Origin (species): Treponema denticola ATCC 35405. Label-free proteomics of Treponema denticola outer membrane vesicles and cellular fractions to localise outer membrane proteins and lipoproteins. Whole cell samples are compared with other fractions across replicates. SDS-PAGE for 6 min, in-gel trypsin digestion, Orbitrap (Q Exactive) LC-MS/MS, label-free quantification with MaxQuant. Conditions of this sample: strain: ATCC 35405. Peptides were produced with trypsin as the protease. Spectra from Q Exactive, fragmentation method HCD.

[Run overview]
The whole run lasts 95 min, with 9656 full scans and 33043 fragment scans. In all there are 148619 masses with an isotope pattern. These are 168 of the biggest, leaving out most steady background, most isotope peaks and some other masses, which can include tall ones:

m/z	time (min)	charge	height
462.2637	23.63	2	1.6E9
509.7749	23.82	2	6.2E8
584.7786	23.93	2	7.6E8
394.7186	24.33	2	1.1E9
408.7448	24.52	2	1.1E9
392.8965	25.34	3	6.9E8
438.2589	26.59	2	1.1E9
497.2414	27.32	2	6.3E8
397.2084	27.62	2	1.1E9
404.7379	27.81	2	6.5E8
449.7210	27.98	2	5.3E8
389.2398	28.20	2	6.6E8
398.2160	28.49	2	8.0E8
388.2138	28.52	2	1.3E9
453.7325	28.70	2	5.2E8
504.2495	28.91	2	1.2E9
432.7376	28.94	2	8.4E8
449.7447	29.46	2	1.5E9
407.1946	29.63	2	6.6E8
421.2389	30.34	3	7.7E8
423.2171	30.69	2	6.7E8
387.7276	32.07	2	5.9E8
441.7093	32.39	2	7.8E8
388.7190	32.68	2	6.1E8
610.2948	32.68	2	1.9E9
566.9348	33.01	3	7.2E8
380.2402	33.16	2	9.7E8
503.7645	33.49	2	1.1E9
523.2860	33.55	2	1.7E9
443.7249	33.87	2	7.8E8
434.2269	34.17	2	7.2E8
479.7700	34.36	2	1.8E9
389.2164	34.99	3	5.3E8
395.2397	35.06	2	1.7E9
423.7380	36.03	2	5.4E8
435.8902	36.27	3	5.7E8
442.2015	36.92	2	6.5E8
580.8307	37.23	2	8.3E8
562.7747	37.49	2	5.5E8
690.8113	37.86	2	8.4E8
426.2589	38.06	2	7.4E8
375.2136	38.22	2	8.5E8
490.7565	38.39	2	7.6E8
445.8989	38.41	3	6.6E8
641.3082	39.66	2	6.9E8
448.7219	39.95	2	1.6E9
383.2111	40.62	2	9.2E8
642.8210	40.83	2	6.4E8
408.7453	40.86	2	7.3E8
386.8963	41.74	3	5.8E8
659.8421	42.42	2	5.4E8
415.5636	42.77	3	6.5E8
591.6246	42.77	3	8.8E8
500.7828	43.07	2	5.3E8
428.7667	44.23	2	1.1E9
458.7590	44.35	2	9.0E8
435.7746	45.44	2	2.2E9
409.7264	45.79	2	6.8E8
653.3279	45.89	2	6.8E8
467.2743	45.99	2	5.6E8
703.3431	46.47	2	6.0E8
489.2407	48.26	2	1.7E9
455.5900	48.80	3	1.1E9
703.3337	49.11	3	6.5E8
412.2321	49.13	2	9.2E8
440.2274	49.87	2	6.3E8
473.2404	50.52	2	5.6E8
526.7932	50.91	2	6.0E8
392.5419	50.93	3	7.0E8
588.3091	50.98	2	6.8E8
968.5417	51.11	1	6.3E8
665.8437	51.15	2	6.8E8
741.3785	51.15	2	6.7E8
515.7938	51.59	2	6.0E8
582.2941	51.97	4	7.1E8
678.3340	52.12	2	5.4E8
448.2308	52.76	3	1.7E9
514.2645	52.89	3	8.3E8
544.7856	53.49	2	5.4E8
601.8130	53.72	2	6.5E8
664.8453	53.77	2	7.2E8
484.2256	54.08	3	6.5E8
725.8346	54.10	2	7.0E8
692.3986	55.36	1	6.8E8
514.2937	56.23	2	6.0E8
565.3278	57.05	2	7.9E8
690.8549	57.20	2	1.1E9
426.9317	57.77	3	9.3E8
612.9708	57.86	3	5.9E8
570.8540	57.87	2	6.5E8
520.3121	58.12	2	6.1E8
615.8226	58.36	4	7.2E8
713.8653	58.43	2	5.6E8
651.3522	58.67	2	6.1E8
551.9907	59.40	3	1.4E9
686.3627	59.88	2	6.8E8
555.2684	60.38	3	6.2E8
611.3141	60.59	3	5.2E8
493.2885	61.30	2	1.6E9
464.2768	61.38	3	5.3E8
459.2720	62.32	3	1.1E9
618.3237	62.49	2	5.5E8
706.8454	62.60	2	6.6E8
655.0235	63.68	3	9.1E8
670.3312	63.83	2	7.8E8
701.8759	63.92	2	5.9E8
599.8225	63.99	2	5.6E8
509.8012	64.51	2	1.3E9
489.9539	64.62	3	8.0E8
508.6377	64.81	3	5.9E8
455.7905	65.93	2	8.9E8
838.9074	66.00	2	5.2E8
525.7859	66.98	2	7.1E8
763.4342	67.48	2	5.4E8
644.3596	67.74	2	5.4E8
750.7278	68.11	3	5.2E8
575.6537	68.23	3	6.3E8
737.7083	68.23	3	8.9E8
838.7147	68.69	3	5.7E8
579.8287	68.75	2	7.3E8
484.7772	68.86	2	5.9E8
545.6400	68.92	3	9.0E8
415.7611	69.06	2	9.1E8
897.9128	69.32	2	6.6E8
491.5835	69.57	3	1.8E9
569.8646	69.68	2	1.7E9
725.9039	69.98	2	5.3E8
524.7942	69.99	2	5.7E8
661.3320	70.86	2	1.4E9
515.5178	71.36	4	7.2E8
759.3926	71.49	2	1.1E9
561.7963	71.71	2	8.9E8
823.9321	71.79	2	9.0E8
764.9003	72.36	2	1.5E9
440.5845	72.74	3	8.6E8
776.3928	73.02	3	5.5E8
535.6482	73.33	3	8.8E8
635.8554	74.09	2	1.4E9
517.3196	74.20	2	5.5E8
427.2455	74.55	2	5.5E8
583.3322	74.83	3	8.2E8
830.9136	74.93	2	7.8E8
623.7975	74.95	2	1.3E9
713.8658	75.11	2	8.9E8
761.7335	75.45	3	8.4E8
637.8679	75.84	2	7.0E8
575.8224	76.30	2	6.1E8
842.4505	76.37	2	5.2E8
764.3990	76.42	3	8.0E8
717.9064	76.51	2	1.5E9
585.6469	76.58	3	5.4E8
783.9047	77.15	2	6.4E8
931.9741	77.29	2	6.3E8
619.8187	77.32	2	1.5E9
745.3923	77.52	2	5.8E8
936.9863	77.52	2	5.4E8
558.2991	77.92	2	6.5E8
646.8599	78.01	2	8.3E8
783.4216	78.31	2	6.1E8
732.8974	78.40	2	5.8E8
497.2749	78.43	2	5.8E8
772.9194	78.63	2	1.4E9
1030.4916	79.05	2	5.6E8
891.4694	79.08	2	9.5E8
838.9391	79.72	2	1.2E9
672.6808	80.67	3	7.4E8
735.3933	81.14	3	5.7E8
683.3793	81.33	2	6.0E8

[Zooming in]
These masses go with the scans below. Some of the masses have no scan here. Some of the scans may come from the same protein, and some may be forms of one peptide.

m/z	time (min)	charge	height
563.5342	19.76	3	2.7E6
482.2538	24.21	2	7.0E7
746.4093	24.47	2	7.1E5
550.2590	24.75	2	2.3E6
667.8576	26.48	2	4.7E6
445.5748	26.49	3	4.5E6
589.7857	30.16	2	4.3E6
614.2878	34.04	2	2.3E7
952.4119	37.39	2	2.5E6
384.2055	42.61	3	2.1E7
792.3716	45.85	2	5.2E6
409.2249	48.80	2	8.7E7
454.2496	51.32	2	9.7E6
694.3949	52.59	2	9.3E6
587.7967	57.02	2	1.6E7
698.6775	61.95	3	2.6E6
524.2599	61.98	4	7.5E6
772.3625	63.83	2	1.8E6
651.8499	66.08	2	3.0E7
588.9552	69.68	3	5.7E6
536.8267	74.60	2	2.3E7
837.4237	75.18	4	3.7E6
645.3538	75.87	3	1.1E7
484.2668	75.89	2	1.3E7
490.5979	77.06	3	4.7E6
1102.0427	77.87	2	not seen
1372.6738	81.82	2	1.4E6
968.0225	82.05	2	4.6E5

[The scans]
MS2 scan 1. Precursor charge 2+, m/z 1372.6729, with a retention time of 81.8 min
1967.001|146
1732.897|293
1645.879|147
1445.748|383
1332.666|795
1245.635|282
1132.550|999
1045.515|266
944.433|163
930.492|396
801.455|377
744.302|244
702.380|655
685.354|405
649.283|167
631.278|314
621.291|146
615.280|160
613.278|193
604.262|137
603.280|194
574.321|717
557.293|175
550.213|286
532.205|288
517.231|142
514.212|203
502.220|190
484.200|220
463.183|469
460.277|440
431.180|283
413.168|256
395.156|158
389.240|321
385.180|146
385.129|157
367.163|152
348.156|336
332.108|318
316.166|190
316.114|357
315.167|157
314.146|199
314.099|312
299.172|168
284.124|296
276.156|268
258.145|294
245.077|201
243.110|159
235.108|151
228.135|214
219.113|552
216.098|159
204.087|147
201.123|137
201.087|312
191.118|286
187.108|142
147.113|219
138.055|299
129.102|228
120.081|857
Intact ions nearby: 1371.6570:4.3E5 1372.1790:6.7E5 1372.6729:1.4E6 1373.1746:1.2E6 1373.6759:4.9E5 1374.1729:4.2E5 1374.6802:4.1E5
Peptide candidates: {"FAEDSVQSFSSLLSISDEVQNALEK picked at isotope +1": "high, 99%"}
Source protein: Chromosome partition protein Smc (smc, Q73ML2)
Peak labels:
147.113 y1
276.156 y2
389.240 y3
460.277 y4
574.321 y5
702.380 y6
801.455 y7
930.492 y8
1045.515 y9
1132.550 y10
1245.635 y11
1332.666 y12
1445.748 y13
1645.879 y15
1732.897 y16
1967.001 y18
219.113 b2
348.156 b3
463.183 b4
550.213 b5
649.283 b6
129.102 y1-18
258.145 y2-18
557.293 y5-17
685.354 y6-17
532.205 b5-18
631.278 b6-18
191.118 a2
621.291 a6
187.108 int. SV
201.087 int. AE
201.123 int. SL
216.098 int. QS
228.135 int. VQ
235.108 int. SF
243.110 int. QN
245.077 int. ED
299.172 int. NAL
314.099 int. EDS-18
314.146 int. QNA
315.167 int. SVQ
316.114 int. AED
332.108 int. EDS
431.180 int. EDSV
120.081 imm(F)

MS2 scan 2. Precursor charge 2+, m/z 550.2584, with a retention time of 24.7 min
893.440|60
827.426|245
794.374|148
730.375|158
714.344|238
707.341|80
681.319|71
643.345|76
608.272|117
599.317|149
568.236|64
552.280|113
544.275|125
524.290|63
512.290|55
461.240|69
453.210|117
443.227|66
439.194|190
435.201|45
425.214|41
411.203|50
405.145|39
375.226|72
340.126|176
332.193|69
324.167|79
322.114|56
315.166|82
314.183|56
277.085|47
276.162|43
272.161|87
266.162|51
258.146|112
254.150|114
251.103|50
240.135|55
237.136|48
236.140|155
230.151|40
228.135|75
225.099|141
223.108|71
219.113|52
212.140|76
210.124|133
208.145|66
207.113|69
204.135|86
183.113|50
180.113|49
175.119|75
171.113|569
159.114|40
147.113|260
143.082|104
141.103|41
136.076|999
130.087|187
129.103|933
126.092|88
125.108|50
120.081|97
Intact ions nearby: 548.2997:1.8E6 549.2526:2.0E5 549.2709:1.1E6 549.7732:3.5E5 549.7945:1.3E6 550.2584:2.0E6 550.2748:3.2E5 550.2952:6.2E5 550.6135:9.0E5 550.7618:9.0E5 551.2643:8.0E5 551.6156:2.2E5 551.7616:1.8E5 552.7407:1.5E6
Peptide candidates: {"AAYSVM[Oxidation]EQGK": "high, 99%"}
Source protein: Chromosome partition protein Smc (smc, Q73ML2)
Peak labels:
147.113 y1
204.135 y2
332.193 y3
461.240 y4
608.272 y5
707.341 y6
794.374 y7
143.082 b2
129.103 y1-18
130.087 y1-17
314.183 y3-18
315.166 y3-17
443.227 y4-18
544.275 y5-64
643.345 y6-64
730.375 y7-64
893.440 y8-64
405.145 int. M[Oxidation]EQ
136.076 imm(Y)

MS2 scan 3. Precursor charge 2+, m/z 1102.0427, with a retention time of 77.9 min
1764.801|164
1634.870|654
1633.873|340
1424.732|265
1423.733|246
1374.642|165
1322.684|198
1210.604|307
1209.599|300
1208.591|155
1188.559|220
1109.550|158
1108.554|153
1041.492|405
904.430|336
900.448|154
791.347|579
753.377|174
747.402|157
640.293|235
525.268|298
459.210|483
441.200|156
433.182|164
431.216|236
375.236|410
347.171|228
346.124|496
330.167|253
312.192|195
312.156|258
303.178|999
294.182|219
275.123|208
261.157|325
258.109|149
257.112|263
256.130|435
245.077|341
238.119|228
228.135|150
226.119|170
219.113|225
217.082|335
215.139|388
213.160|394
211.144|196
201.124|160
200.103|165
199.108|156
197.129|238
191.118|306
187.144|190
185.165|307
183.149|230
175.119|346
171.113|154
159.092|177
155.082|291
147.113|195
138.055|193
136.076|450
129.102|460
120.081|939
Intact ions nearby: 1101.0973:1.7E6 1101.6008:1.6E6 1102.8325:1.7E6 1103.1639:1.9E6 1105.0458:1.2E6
Peptide candidates: {"ITDEITAESTELFLDTYNK": "high, 98%"}
Source protein: Chromosome partition protein Smc (smc, Q73ML2)
Peak labels:
147.113 y1
261.157 y2
525.268 y4
640.293 y5
753.377 y6
900.448 y7
215.139 b2
330.167 b3
459.210 b4
129.102 y1-18
197.129 b2-18
312.156 b3-18
441.200 b4-18
187.144 a2
431.216 a4
346.124 int. TDE
120.081 imm(F)
136.076 imm(Y)

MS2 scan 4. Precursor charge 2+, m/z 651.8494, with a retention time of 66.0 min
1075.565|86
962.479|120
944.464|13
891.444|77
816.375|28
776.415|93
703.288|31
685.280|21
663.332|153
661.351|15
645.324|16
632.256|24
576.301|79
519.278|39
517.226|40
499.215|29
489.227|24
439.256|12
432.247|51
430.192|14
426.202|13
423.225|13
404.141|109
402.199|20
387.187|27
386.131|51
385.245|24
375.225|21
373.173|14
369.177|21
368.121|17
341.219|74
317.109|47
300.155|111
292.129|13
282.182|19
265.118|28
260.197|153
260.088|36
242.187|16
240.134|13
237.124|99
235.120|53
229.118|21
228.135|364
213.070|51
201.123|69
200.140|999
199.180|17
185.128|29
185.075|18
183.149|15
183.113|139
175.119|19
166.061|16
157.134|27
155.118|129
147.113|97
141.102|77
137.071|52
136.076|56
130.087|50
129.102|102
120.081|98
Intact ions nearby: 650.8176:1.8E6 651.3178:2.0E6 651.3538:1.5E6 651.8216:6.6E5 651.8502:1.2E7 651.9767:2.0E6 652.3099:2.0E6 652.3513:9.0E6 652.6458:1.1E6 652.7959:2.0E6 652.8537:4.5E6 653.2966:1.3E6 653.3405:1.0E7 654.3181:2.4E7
Peptide candidates: {"NIIADISGSGDIK": "high, 99%"}
Source protein: Putative auto-transporter adhesin head GIN domain-containing protein (TDE_2419, Q73JJ9)
Peak labels:
147.113 y1
260.197 y2
375.225 y3
432.247 y4
519.278 y5
576.301 y6
663.332 y7
776.415 y8
891.444 y9
962.479 y10
1075.565 y11
228.135 b2
341.219 b3
129.102 y1-18
130.087 y1-17
242.187 y2-18
645.324 y7-18
944.464 y10-18
200.140 a2
157.134 int. IA-28
183.113 int. IS-18
185.128 int. IA
201.123 int. IS
229.118 int. DI
260.088 int. SGD
300.155 int. IAD
317.109 int. GSGD
373.173 int. DISG
387.187 int. ADIS

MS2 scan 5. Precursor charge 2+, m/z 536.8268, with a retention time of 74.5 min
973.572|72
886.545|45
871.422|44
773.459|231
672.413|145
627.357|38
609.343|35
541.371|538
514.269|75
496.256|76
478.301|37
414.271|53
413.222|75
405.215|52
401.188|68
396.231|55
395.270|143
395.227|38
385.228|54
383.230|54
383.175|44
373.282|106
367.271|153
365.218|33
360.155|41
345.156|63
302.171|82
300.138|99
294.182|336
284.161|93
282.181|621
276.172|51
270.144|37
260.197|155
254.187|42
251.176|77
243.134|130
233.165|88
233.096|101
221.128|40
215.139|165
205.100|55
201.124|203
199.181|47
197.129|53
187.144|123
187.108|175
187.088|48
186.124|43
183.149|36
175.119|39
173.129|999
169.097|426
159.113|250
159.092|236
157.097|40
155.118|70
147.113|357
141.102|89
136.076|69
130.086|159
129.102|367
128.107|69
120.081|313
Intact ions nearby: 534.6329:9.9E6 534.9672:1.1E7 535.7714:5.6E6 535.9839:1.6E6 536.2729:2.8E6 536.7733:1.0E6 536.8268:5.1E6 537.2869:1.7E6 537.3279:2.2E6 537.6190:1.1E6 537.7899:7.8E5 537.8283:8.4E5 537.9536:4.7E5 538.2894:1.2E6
Peptide candidates: {"VSITMPALIK": "high, 99%"}
Source protein: Putative auto-transporter adhesin head GIN domain-containing protein (TDE_2419, Q73JJ9)
Peak labels:
147.113 y1
260.197 y2
373.282 y3
541.371 y5
672.413 y6
773.459 y7
886.545 y8
973.572 y9
187.108 b2
129.102 y1-18
130.086 y1-17
169.097 b2-18
282.181 b3-18
383.230 b4-18
514.269 b5-18
159.113 a2
284.161 int. SIT-18
300.138 int. MPA
302.171 int. SIT
401.188 int. TMPA
413.222 int. MPAL

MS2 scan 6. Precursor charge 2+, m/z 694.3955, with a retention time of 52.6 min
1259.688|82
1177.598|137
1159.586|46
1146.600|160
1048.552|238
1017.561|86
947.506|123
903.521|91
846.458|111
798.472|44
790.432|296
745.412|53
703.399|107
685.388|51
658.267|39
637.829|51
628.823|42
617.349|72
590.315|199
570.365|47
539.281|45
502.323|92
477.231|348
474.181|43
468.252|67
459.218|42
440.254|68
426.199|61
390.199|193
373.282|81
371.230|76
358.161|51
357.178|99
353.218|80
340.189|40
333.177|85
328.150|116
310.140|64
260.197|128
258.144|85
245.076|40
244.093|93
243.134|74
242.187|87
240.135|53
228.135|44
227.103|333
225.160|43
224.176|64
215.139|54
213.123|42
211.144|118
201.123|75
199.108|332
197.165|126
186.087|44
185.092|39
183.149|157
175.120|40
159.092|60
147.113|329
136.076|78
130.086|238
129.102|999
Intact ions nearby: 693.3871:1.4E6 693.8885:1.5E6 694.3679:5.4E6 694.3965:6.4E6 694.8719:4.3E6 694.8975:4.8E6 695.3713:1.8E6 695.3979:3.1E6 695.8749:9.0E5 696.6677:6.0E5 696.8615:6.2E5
Peptide candidates: {"KLENISLLSGGEK": "high, 99%"}
Source protein: Chromosome partition protein Smc (smc, Q73ML2)
Peak labels:
147.113 y1
333.177 y3
390.199 y4
477.231 y5
590.315 y6
703.399 y7
790.432 y8
903.521 y9
1017.561 y10
1146.600 y11
1259.688 y12
242.187 b2
371.230 b3
685.388 b6
798.472 b7
129.102 y1-18
130.086 y1-17
258.144 y2-18
459.218 y5-18
224.176 b2-18
225.160 b2-17
353.218 b3-18
244.093 int. GGE
357.178 int. LEN

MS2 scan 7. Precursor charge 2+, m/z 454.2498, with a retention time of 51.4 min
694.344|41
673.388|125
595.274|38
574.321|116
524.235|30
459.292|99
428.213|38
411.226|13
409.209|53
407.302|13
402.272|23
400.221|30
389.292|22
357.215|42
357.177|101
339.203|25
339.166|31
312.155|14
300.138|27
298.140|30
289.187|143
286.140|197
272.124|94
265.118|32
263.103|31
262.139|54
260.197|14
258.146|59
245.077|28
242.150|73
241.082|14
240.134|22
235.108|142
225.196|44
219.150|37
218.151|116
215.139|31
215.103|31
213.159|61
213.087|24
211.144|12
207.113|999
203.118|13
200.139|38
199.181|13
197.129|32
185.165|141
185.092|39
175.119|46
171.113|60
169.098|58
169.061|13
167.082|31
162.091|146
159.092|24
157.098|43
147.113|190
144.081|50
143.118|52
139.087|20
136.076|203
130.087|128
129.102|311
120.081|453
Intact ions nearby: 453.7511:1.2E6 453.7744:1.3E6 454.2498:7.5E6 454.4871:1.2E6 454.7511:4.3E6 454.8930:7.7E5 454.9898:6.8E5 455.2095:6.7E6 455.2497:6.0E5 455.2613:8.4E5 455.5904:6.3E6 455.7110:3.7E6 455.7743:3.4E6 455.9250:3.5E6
Peptide candidates: {"SFVDGLAAK": "high, 98%"}
Source protein: Chromosome partition protein Smc (smc, Q73ML2)
Peak labels:
147.113 y1
218.151 y2
289.187 y3
402.272 y4
459.292 y5
574.321 y6
673.388 y7
235.108 b2
129.102 y1-18
130.087 y1-17
200.139 y2-18
207.113 a2
143.118 int. GL-28
171.113 int. GL
215.103 int. VD
242.150 int. GLA
272.124 int. VDG
286.140 int. DGL
357.177 int. DGLA
120.081 imm(F)

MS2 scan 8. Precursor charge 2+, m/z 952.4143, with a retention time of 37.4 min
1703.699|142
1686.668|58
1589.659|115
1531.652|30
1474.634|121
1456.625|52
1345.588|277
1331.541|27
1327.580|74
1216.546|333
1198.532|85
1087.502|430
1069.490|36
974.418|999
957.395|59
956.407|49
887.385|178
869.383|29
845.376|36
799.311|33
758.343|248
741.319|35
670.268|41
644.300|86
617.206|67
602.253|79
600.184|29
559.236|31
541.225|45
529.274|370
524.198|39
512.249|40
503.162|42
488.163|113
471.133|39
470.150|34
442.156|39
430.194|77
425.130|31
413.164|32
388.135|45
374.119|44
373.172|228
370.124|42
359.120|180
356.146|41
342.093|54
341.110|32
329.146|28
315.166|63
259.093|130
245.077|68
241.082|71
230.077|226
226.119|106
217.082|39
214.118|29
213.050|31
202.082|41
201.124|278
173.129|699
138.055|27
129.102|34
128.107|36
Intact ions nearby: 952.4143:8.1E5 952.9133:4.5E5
Peptide candidates: {"TVNDEEEISENDRPQE": "high, 99%"}
Source protein: Chromosome partition protein Smc (smc, Q73ML2)
Peak labels:
373.172 y3
529.274 y4
644.300 y5
758.343 y6
887.385 y7
974.418 y8
1087.502 y9
1216.546 y10
1345.588 y11
1474.634 y12
1589.659 y13
1703.699 y14
201.124 b2
315.166 b3
430.194 b4
559.236 b5
1531.652 b13
259.093 y2-17
356.146 y3-17
512.249 y4-17
741.319 y6-17
869.383 y7-18
956.407 y8-18
957.395 y8-17
1069.490 y9-18
1198.532 y10-18
1327.580 y11-18
1456.625 y12-18
1686.668 y14-17
413.164 b4-17
541.225 b5-18
670.268 b6-18
799.311 b7-18
173.129 a2
202.082 int. ND-28
214.118 int. VN
217.082 int. SE
226.119 int. PQ
230.077 int. ND
245.077 int. DE
329.146 int. VND
341.110 int. NDE-18
359.120 int. NDE
370.124 int. EEE-18
374.119 int. DEE
388.135 int. EEE
488.163 int. NDEE
503.162 int. DEEE

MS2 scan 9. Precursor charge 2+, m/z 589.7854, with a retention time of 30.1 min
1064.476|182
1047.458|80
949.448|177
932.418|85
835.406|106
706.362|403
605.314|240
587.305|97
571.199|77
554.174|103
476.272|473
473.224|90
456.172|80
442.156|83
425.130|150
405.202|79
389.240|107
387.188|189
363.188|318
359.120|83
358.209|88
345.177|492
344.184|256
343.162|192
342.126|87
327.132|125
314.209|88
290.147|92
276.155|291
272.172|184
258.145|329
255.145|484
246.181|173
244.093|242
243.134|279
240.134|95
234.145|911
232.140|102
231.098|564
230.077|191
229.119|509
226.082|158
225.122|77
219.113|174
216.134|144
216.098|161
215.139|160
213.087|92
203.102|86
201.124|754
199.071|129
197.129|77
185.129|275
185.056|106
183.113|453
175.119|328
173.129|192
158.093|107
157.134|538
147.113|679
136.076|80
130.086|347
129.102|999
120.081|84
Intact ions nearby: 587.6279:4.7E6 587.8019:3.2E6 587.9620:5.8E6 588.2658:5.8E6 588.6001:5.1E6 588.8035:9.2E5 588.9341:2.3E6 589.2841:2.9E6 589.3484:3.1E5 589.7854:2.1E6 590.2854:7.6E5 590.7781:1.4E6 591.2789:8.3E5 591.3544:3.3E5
Peptide candidates: {"LDNETELESK picked at isotope +1": "high, 99%"}
Source protein: Chromosome partition protein Smc (smc, Q73ML2)
Peak labels:
147.113 y1
234.145 y2
363.188 y3
476.272 y4
605.314 y5
706.362 y6
835.406 y7
949.448 y8
1064.476 y9
229.119 b2
343.162 b3
129.102 y1-18
130.086 y1-17
216.134 y2-18
345.177 y3-18
587.305 y5-18
932.418 y8-17
1047.458 y9-17
201.124 a2
203.102 int. ET-28
213.087 int. ET-18
215.139 int. EL-28
216.098 int. NE-28
225.122 int. EL-18
226.082 int. NE-18
230.077 int. DN
231.098 int. ET
243.134 int. EL
244.093 int. NE
344.184 int. TEL
359.120 int. DNE
473.224 int. ETEL

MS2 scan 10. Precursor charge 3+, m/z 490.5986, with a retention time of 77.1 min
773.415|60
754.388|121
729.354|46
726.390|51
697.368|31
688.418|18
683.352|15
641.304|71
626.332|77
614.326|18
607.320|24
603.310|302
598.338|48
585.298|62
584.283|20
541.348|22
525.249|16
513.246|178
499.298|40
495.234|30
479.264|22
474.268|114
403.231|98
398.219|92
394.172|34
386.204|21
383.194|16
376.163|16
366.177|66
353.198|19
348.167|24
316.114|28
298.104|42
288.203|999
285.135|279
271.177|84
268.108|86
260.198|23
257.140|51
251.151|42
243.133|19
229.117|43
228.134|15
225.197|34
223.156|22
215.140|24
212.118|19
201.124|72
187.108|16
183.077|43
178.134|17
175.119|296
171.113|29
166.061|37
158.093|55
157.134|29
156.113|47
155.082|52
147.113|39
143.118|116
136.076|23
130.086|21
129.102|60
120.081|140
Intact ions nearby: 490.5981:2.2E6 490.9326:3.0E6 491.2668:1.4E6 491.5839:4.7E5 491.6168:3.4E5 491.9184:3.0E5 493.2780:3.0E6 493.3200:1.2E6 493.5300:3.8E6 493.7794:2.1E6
Peptide candidates: {"FHLDLAGIEADIR": "high, 99%"}
Source protein: Chromosome partition protein Smc (smc, Q73ML2)
Peak labels:
175.119 y1
288.203 y2
403.231 y3
474.268 y4
603.310 y5
773.415 y7
285.135 b2
398.219 b3
513.246 b4
626.332 b5
697.368 b6
754.388 b7
158.093 y1-17
271.177 y2-17
386.204 y3-17
585.298 y5-18
495.234 b4-18
257.140 a2
598.338 a5
726.390 a7
143.118 int. GI-28
171.113 int. GI
201.124 int. LD-28
215.140 int. IE-28
223.156 int. HL-28
229.117 int. LD
243.133 int. IE
251.151 int. HL
298.104 int. EAD-18
316.114 int. EAD
366.177 int. HLD
479.264 int. HLDL
120.081 imm(F)

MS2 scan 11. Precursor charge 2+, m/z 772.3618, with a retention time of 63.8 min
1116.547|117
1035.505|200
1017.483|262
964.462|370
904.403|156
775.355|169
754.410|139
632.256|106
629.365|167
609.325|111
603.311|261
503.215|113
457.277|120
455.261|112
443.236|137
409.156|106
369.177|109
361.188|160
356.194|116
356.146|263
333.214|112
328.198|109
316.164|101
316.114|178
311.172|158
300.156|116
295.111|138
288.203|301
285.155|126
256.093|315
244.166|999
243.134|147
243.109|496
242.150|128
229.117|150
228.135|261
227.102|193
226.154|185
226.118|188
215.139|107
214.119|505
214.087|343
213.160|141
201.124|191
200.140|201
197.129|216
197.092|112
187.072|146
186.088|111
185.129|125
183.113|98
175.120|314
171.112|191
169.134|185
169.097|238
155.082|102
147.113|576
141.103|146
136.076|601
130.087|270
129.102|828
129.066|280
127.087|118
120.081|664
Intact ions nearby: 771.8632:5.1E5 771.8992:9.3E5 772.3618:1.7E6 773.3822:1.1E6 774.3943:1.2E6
Peptide candidates: {"VNFM[Oxidation]APEEFESVK picked at isotope +1": "high, 99%"}
Source protein: Chromosome partition protein Smc (smc, Q73ML2)
Peak labels:
147.113 y1
333.214 y3
609.325 y5
964.462 y8
1035.505 y9
214.119 b2
361.188 b3
129.102 y1-18
130.087 y1-17
1017.483 y9-18
197.092 b2-17
356.146 int. PEE
409.156 int. NFM[Oxidation]
503.215 int. PEEF
632.256 int. PEEFE
120.081 imm(F)

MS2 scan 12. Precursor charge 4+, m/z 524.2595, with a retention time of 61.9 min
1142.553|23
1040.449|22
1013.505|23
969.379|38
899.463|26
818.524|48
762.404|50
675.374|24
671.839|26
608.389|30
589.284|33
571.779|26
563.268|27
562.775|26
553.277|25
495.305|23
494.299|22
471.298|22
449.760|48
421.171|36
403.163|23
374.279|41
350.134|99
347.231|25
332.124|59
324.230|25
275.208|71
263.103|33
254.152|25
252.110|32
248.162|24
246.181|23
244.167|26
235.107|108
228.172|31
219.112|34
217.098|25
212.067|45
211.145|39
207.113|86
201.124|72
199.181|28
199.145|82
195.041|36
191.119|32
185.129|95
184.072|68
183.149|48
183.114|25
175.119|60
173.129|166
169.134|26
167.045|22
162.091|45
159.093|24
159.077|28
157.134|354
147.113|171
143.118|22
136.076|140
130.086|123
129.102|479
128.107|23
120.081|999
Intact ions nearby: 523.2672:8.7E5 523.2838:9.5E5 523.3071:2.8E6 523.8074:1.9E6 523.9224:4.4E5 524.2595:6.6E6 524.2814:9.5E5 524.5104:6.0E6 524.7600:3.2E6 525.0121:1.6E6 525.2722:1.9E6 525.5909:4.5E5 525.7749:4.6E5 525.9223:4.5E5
Peptide candidates: {"AIFSDFASIENHSADDVKK": "high, 99%"}
Source protein: Chromosome partition protein Smc (smc, Q73ML2)
Peak labels:
147.113 y1
275.208 y2
374.279 y3
675.374 y6
762.404 y7
899.463 y8
1013.505 y9
1142.553 y10
571.779 y10^2+
671.839 y12^2+
185.129 b2
129.102 y1-18
130.086 y1-17
471.298 y4-18
562.775 y10-18^2+
563.268 y10-17^2+
157.134 a2
159.077 int. AS
173.129 int. SI-28
183.114 int. SI-18
201.124 int. SI
207.113 int. FS-28
217.098 int. FS-18
228.172 int. VK
235.107 int. FS
252.110 int. NH
263.103 int. DF
332.124 int. FSD-18
350.134 int. FSD
421.171 int. SDFA
120.081 imm(F)

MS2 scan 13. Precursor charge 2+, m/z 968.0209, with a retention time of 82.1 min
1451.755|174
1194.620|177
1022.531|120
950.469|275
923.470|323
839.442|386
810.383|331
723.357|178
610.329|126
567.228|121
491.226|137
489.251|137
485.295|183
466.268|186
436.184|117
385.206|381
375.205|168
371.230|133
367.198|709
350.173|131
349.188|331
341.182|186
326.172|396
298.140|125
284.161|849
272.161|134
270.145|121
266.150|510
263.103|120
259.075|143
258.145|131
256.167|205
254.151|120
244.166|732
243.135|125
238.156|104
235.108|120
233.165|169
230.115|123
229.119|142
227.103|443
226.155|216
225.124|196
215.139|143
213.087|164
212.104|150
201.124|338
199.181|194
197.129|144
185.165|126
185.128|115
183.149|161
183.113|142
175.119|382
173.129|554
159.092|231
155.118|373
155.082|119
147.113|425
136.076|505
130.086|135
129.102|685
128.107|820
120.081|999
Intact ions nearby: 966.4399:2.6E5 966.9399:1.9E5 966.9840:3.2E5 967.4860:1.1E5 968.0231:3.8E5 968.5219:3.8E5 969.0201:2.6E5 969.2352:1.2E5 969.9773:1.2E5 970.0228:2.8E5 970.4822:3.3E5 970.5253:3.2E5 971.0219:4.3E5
Peptide candidates: {"[Acetyl]-LQTVGSLTAVISSFNMPK": "fairly high, 90%"}
Source protein: Putative auto-transporter adhesin head GIN domain-containing protein (TDE_2419, Q73JJ9)
Peak labels:
147.113 y1
244.166 y2
375.205 y3
489.251 y4
723.357 y6
810.383 y7
923.470 y8
1022.531 y9
1194.620 y11
1451.755 y14
284.161 b2
385.206 b3
129.102 y1-18
130.086 y1-17
226.155 y2-18
266.150 b2-18
367.198 b3-18
466.268 b4-18
610.329 b6-18
128.107 a1
256.167 a2
173.129 int. TV-28
183.113 int. TV-18
197.129 int. LT-18
201.124 int. TV
212.104 int. QT-18
215.139 int. LT
230.115 int. QT
235.108 int. SF
254.151 int. TAV-18
258.145 int. TVG
272.161 int. TAV
371.230 int. AVIS
436.184 int. SSFN
120.081 imm(F)

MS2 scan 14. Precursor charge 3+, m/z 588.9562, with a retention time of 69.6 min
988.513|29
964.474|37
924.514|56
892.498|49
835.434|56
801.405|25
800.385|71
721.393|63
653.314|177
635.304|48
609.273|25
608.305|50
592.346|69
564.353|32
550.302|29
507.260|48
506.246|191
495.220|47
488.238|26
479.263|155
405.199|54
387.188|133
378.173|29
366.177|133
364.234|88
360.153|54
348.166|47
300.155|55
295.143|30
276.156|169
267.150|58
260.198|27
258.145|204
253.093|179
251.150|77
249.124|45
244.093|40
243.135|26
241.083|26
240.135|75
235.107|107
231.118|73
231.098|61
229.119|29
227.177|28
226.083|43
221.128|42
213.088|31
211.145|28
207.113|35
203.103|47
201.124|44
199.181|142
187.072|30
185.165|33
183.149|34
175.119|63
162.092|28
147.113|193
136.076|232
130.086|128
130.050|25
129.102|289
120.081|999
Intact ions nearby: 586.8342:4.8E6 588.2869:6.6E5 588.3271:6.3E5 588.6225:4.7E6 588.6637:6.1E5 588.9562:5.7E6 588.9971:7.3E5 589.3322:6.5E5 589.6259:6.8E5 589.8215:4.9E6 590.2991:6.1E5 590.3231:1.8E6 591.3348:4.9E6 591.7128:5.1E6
Peptide candidates: {"ILHDLENEFFTEEK picked at isotope +1": "high, 99%"}
Source protein: Chromosome partition protein Smc (smc, Q73ML2)
Peak labels:
147.113 y1
276.156 y2
405.199 y3
203.103 y3^2+
506.246 y4
653.314 y5
800.385 y6
227.177 b2
364.234 b3
479.263 b4
240.135 b4^2+
592.346 b5
721.393 b6
835.434 b7
964.474 b8
129.102 y1-18
130.086 y1-17
258.145 y2-18
387.188 y3-18
488.238 y4-18
635.304 y5-18
199.181 a2
564.353 a5
201.124 int. DL-28
213.088 int. TE-18
221.128 int. FT-28
226.083 int. EN-18
229.119 int. DL
231.098 int. TE
243.135 int. LE
244.093 int. EN
249.124 int. FT
251.150 int. LH
253.093 int. HD
267.150 int. FF-28
295.143 int. FF
366.177 int. LHD
495.220 int. HDLE
120.081 imm(F)

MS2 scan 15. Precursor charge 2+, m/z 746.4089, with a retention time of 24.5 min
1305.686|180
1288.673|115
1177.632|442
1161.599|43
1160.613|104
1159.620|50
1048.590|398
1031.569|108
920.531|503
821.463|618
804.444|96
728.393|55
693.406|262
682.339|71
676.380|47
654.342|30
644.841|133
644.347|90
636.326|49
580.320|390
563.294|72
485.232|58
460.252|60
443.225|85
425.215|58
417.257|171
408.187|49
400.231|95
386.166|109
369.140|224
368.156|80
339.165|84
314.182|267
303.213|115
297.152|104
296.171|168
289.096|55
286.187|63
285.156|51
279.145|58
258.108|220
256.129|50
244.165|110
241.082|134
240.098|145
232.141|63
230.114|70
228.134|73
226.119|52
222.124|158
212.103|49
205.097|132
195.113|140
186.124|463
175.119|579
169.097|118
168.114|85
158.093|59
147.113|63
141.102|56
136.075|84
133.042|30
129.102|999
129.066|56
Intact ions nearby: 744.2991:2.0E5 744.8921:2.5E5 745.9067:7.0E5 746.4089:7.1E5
Peptide candidates: {"GKQEQVQIYNKR picked at isotope +1": "high, 99%"}
Source protein: Chromosome partition protein Smc (smc, Q73ML2)
Peak labels:
175.119 y1
303.213 y2
417.257 y3
580.320 y4
693.406 y5
821.463 y6
920.531 y7
1048.590 y8
1177.632 y9
1305.686 y10
186.124 b2
314.182 b3
443.225 b4
158.093 y1-17
400.231 y3-17
563.294 y4-17
676.380 y5-17
804.444 y6-17
1031.569 y8-17
1159.620 y9-18
1160.613 y9-17
1288.673 y10-17
644.347 y10-18^2+
644.841 y10-17^2+
168.114 b2-18
169.097 b2-17
296.171 b3-18
297.152 b3-17
425.215 b4-18
286.187 a3
228.134 int. QV
230.114 int. QE-28
240.098 int. QE-18
258.108 int. QE
368.156 int. QEQ-18
386.166 int. QEQ
485.232 int. QEQV
136.075 imm(Y)

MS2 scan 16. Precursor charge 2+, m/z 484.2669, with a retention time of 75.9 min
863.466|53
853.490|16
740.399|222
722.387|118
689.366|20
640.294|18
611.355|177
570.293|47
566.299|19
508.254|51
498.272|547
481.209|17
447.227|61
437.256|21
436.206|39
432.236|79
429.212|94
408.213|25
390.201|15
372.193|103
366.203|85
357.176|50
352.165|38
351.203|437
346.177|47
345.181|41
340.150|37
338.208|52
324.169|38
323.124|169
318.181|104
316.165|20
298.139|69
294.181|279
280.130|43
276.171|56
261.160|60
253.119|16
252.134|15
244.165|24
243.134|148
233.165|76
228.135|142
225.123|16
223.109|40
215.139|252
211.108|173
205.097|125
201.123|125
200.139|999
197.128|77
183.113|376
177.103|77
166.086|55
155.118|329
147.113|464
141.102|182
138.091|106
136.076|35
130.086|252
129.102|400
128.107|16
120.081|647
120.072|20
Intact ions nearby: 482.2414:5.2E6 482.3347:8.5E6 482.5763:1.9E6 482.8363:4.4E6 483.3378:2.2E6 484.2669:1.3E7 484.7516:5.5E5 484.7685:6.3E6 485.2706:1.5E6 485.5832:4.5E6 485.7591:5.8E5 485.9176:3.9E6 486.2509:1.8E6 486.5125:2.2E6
Peptide candidates: {"NLEIFGFK": "high, 99%"}
Source protein: Chromosome partition protein Smc (smc, Q73ML2)
Peak labels:
147.113 y1
294.181 y2
351.203 y3
498.272 y4
611.355 y5
740.399 y6
853.490 y7
228.135 b2
357.176 b3
129.102 y1-18
130.086 y1-17
276.171 y2-18
722.387 y6-18
211.108 b2-17
340.150 b3-17
200.139 a2
177.103 int. FG-28
205.097 int. FG
215.139 int. LE-28
225.123 int. LE-18
233.165 int. IF-28
243.134 int. LE
261.160 int. IF
318.181 int. IFG
352.165 int. FGF
372.193 int. EIF-18
390.201 int. EIF
447.227 int. EIFG
120.081 imm(F)

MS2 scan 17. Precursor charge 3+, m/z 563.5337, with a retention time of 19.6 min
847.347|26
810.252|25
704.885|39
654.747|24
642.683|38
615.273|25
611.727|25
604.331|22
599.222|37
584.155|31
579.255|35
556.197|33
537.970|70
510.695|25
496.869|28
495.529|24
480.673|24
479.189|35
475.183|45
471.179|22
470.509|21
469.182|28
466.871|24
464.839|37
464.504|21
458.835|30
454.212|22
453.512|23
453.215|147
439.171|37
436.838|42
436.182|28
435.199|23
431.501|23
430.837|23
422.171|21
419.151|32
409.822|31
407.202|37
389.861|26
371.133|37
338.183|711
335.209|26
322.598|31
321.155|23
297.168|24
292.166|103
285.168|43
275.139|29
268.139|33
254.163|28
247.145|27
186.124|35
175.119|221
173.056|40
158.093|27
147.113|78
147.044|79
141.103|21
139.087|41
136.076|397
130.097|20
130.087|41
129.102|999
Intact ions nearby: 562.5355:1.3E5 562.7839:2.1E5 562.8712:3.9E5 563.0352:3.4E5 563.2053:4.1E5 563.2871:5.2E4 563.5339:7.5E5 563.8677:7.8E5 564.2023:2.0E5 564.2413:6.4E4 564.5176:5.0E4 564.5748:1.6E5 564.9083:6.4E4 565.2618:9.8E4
Peptide candidates: unknown

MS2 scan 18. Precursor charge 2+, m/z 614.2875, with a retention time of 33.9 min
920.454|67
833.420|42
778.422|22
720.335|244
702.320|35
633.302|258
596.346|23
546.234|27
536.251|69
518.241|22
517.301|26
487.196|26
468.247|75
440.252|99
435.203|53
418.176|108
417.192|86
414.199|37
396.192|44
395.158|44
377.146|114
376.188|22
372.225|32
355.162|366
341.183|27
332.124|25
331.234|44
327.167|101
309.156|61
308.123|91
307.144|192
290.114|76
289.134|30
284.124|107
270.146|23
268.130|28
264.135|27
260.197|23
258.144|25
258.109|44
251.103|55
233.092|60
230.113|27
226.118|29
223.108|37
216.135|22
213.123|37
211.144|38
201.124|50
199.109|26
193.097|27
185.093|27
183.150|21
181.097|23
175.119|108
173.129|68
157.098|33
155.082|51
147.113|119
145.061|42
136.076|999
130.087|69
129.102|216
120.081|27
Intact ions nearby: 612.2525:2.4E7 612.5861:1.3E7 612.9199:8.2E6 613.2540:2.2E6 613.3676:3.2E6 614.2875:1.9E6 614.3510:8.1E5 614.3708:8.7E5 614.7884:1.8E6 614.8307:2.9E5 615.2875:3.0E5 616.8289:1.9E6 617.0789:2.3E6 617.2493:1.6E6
Peptide candidates: {"SGYSISPTQC[Carbamidomethyl]K": "high, 99%"}
Source protein: Putative auto-transporter adhesin head GIN domain-containing protein (TDE_2419, Q73JJ9)
Peak labels:
147.113 y1
307.144 y2
435.203 y3
536.251 y4
633.302 y5
720.335 y6
833.420 y7
920.454 y8
145.061 b2
308.123 b3
395.158 b4
129.102 y1-18
130.087 y1-17
289.134 y2-18
417.192 y3-18
418.176 y3-17
518.241 y4-18
702.320 y6-18
290.114 b3-18
377.146 b4-18
157.098 int. SP-28
173.129 int. SI-28
181.097 int. PT-18
185.093 int. SP
199.109 int. PT
201.124 int. SI
223.108 int. YS-28
230.113 int. TQ
233.092 int. YS-18
251.103 int. YS
309.156 int. PTQ-18
327.167 int. PTQ
414.199 int. SPTQ
487.196 int. PTQC[Carbamidomethyl]
136.076 imm(Y)

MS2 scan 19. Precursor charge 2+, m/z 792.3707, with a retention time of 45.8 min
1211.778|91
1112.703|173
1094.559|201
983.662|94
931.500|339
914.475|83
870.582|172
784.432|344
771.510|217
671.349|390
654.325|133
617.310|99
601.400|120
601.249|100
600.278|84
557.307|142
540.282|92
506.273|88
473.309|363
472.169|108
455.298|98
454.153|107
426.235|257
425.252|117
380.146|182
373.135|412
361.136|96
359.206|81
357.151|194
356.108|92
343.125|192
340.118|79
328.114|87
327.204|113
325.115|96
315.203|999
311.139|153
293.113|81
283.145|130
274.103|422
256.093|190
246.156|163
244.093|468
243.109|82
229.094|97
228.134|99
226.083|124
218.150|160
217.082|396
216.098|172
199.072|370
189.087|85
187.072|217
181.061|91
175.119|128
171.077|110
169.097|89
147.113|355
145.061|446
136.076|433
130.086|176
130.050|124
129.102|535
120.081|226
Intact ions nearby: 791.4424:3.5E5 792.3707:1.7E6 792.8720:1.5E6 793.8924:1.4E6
Peptide candidates: {"SGESEYFINNQPAK": "high, 99%"}
Source protein: Chromosome partition protein Smc (smc, Q73ML2)
Peak labels:
147.113 y1
218.150 y2
315.203 y3
557.307 y5
671.349 y6
784.432 y7
931.500 y8
1094.559 y9
145.061 b2
274.103 b3
361.136 b4
129.102 y1-18
130.086 y1-17
425.252 y4-18
426.235 y4-17
540.282 y5-17
654.325 y6-17
914.475 y8-17
256.093 b3-18
343.125 b4-18
472.169 b5-18
169.097 int. PA
187.072 int. GE
189.087 int. ES-28
199.072 int. ES-18
217.082 int. ES
228.134 int. IN
229.094 int. NN
243.109 int. NQ
283.145 int. YF-28
293.113 int. EY
311.139 int. YF
357.151 int. NNQ
380.146 int. SEY
120.081 imm(F)
136.076 imm(Y)

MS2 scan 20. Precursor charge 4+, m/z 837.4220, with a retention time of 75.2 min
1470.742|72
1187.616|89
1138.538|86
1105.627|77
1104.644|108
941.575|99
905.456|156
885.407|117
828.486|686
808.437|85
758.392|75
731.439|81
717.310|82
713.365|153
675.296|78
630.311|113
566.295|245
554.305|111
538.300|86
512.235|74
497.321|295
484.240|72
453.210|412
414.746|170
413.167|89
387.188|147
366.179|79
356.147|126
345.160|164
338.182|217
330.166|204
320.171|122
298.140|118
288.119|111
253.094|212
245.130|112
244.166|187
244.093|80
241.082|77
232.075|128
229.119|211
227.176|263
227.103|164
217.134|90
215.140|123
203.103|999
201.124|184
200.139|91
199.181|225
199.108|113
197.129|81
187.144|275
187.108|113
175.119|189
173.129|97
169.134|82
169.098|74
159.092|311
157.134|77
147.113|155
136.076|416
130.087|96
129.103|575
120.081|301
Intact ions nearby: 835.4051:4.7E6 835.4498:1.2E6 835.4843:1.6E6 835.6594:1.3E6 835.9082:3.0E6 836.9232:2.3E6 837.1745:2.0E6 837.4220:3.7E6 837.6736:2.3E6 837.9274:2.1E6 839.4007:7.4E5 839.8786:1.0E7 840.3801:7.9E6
Peptide candidates: {"TIDLVN[Deamidated]EPFVEEDVEPEEGVYIPPHPPKR picked at isotope +1": "medium, 65%", "TIDLVNEPFVEEDVEPEEGVYIPPHPPKR picked at isotope +2": "very low, 20%"}
A deamidated peptide is hard to tell from a heavier isotope of the unmodified one.
Source protein: Chromosome partition protein Smc (smc, Q73ML2)
Peak labels, taking the likeliest candidate:
175.119 y1
497.321 y4
731.439 y6
828.486 y7
414.746 y7^2+
941.575 y8
1104.644 y9
808.437 y14^2+
215.140 b2
330.166 b3
197.129 b2-18
187.144 a2
356.147 int. EPE
413.167 int. PEEG
512.235 int. PEEGV
675.296 int. PEEGVY
717.310 int. PFVEED
120.081 imm(F)
136.076 imm(Y)

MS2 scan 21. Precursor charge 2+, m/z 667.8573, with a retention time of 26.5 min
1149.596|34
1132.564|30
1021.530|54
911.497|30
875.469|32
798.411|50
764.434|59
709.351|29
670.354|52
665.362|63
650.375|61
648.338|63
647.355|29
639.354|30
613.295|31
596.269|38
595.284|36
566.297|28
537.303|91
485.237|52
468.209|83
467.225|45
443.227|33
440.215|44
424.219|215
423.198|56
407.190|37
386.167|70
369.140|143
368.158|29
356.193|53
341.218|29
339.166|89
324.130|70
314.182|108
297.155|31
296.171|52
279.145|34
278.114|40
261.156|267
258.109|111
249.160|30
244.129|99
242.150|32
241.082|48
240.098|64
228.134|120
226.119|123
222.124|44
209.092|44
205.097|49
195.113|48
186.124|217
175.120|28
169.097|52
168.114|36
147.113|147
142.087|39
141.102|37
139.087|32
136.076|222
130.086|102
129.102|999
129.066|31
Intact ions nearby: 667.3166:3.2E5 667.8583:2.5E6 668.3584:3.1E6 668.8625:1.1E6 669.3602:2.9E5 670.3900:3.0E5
Peptide candidates: {"GKQEQVQIYNK": "high, 99%"}
Source protein: Chromosome partition protein Smc (smc, Q73ML2)
Peak labels:
147.113 y1
261.156 y2
424.219 y3
537.303 y4
665.362 y5
764.434 y6
1021.530 y8
1149.596 y9
639.354 y10^2+
186.124 b2
314.182 b3
443.227 b4
670.354 b6
798.411 b7
911.497 b8
129.102 y1-18
130.086 y1-17
244.129 y2-17
407.190 y3-17
648.338 y5-17
875.469 y7-17
1132.564 y9-17
566.297 y9-18^2+
168.114 b2-18
169.097 b2-17
296.171 b3-18
297.155 b3-17
228.134 int. QV
240.098 int. QE-18
242.150 int. QI
258.109 int. QE
278.114 int. YN
341.218 int. VQI
356.193 int. QVQ
368.158 int. QEQ-18
386.167 int. QEQ
485.237 int. QEQV
136.076 imm(Y)

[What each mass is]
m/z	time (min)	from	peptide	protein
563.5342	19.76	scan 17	not assigned	-
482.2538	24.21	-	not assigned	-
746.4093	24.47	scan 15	GKQEQVQIYNKR picked at isotope +1	smc
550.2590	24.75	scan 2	AAYSVM[Oxidation]EQGK	smc
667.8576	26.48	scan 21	GKQEQVQIYNK	smc
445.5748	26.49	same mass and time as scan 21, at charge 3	GKQEQVQIYNK	smc
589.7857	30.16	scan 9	LDNETELESK picked at isotope +1	smc
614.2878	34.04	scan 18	SGYSISPTQC[Carbamidomethyl]K	Putative auto-transporter adhesin head GIN domain-containing protein (Q73JJ9)
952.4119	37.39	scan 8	TVNDEEEISENDRPQE	smc
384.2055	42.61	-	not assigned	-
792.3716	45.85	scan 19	SGESEYFINNQPAK	smc
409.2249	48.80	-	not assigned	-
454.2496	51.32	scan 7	SFVDGLAAK	smc
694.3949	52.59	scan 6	KLENISLLSGGEK	smc
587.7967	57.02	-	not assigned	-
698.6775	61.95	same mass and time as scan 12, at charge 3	AIFSDFASIENHSADDVKK	smc
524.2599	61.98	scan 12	AIFSDFASIENHSADDVKK	smc
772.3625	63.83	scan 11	VNFM[Oxidation]APEEFESVK picked at isotope +1	smc
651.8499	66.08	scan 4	NIIADISGSGDIK	Putative auto-transporter adhesin head GIN domain-containing protein (Q73JJ9)
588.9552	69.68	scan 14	ILHDLENEFFTEEK picked at isotope +1	smc
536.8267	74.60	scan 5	VSITMPALIK	Putative auto-transporter adhesin head GIN domain-containing protein (Q73JJ9)
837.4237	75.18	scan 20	TIDLVN[Deamidated]EPFVEEDVEPEEGVYIPPHPPKR picked at isotope +1 (uncertain)	smc
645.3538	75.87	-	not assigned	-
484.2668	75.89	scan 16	NLEIFGFK	smc
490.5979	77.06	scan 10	FHLDLAGIEADIR	smc
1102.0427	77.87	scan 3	ITDEITAESTELFLDTYNK	smc
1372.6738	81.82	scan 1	FAEDSVQSFSSLLSISDEVQNALEK picked at isotope +1	smc
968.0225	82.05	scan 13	[Acetyl]-LQTVGSLTAVISSFNMPK	Putative auto-transporter adhesin head GIN domain-containing protein (Q73JJ9)

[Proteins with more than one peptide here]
- Scans 1, 2, 3, 6, 7, 8, 9, 10, 11, 12, 14, 15, 16, 19, 20 and 21: 16 peptides of Chromosome partition protein Smc (smc, Q73ML2). These scans cover residues 5-12, 107-120, 136-145, 236-244, 299-310, 450-493, 591-604, 672-684, 732-744, 767-785, 828-840, 924-962 and 965-980 of its 980 residues.
- Scans 4, 5, 13 and 18: 4 peptides of Putative auto-transporter adhesin head GIN domain-containing protein (TDE_2419, Q73JJ9). These scans cover residues 99-137 and 178-190 of its 248 residues.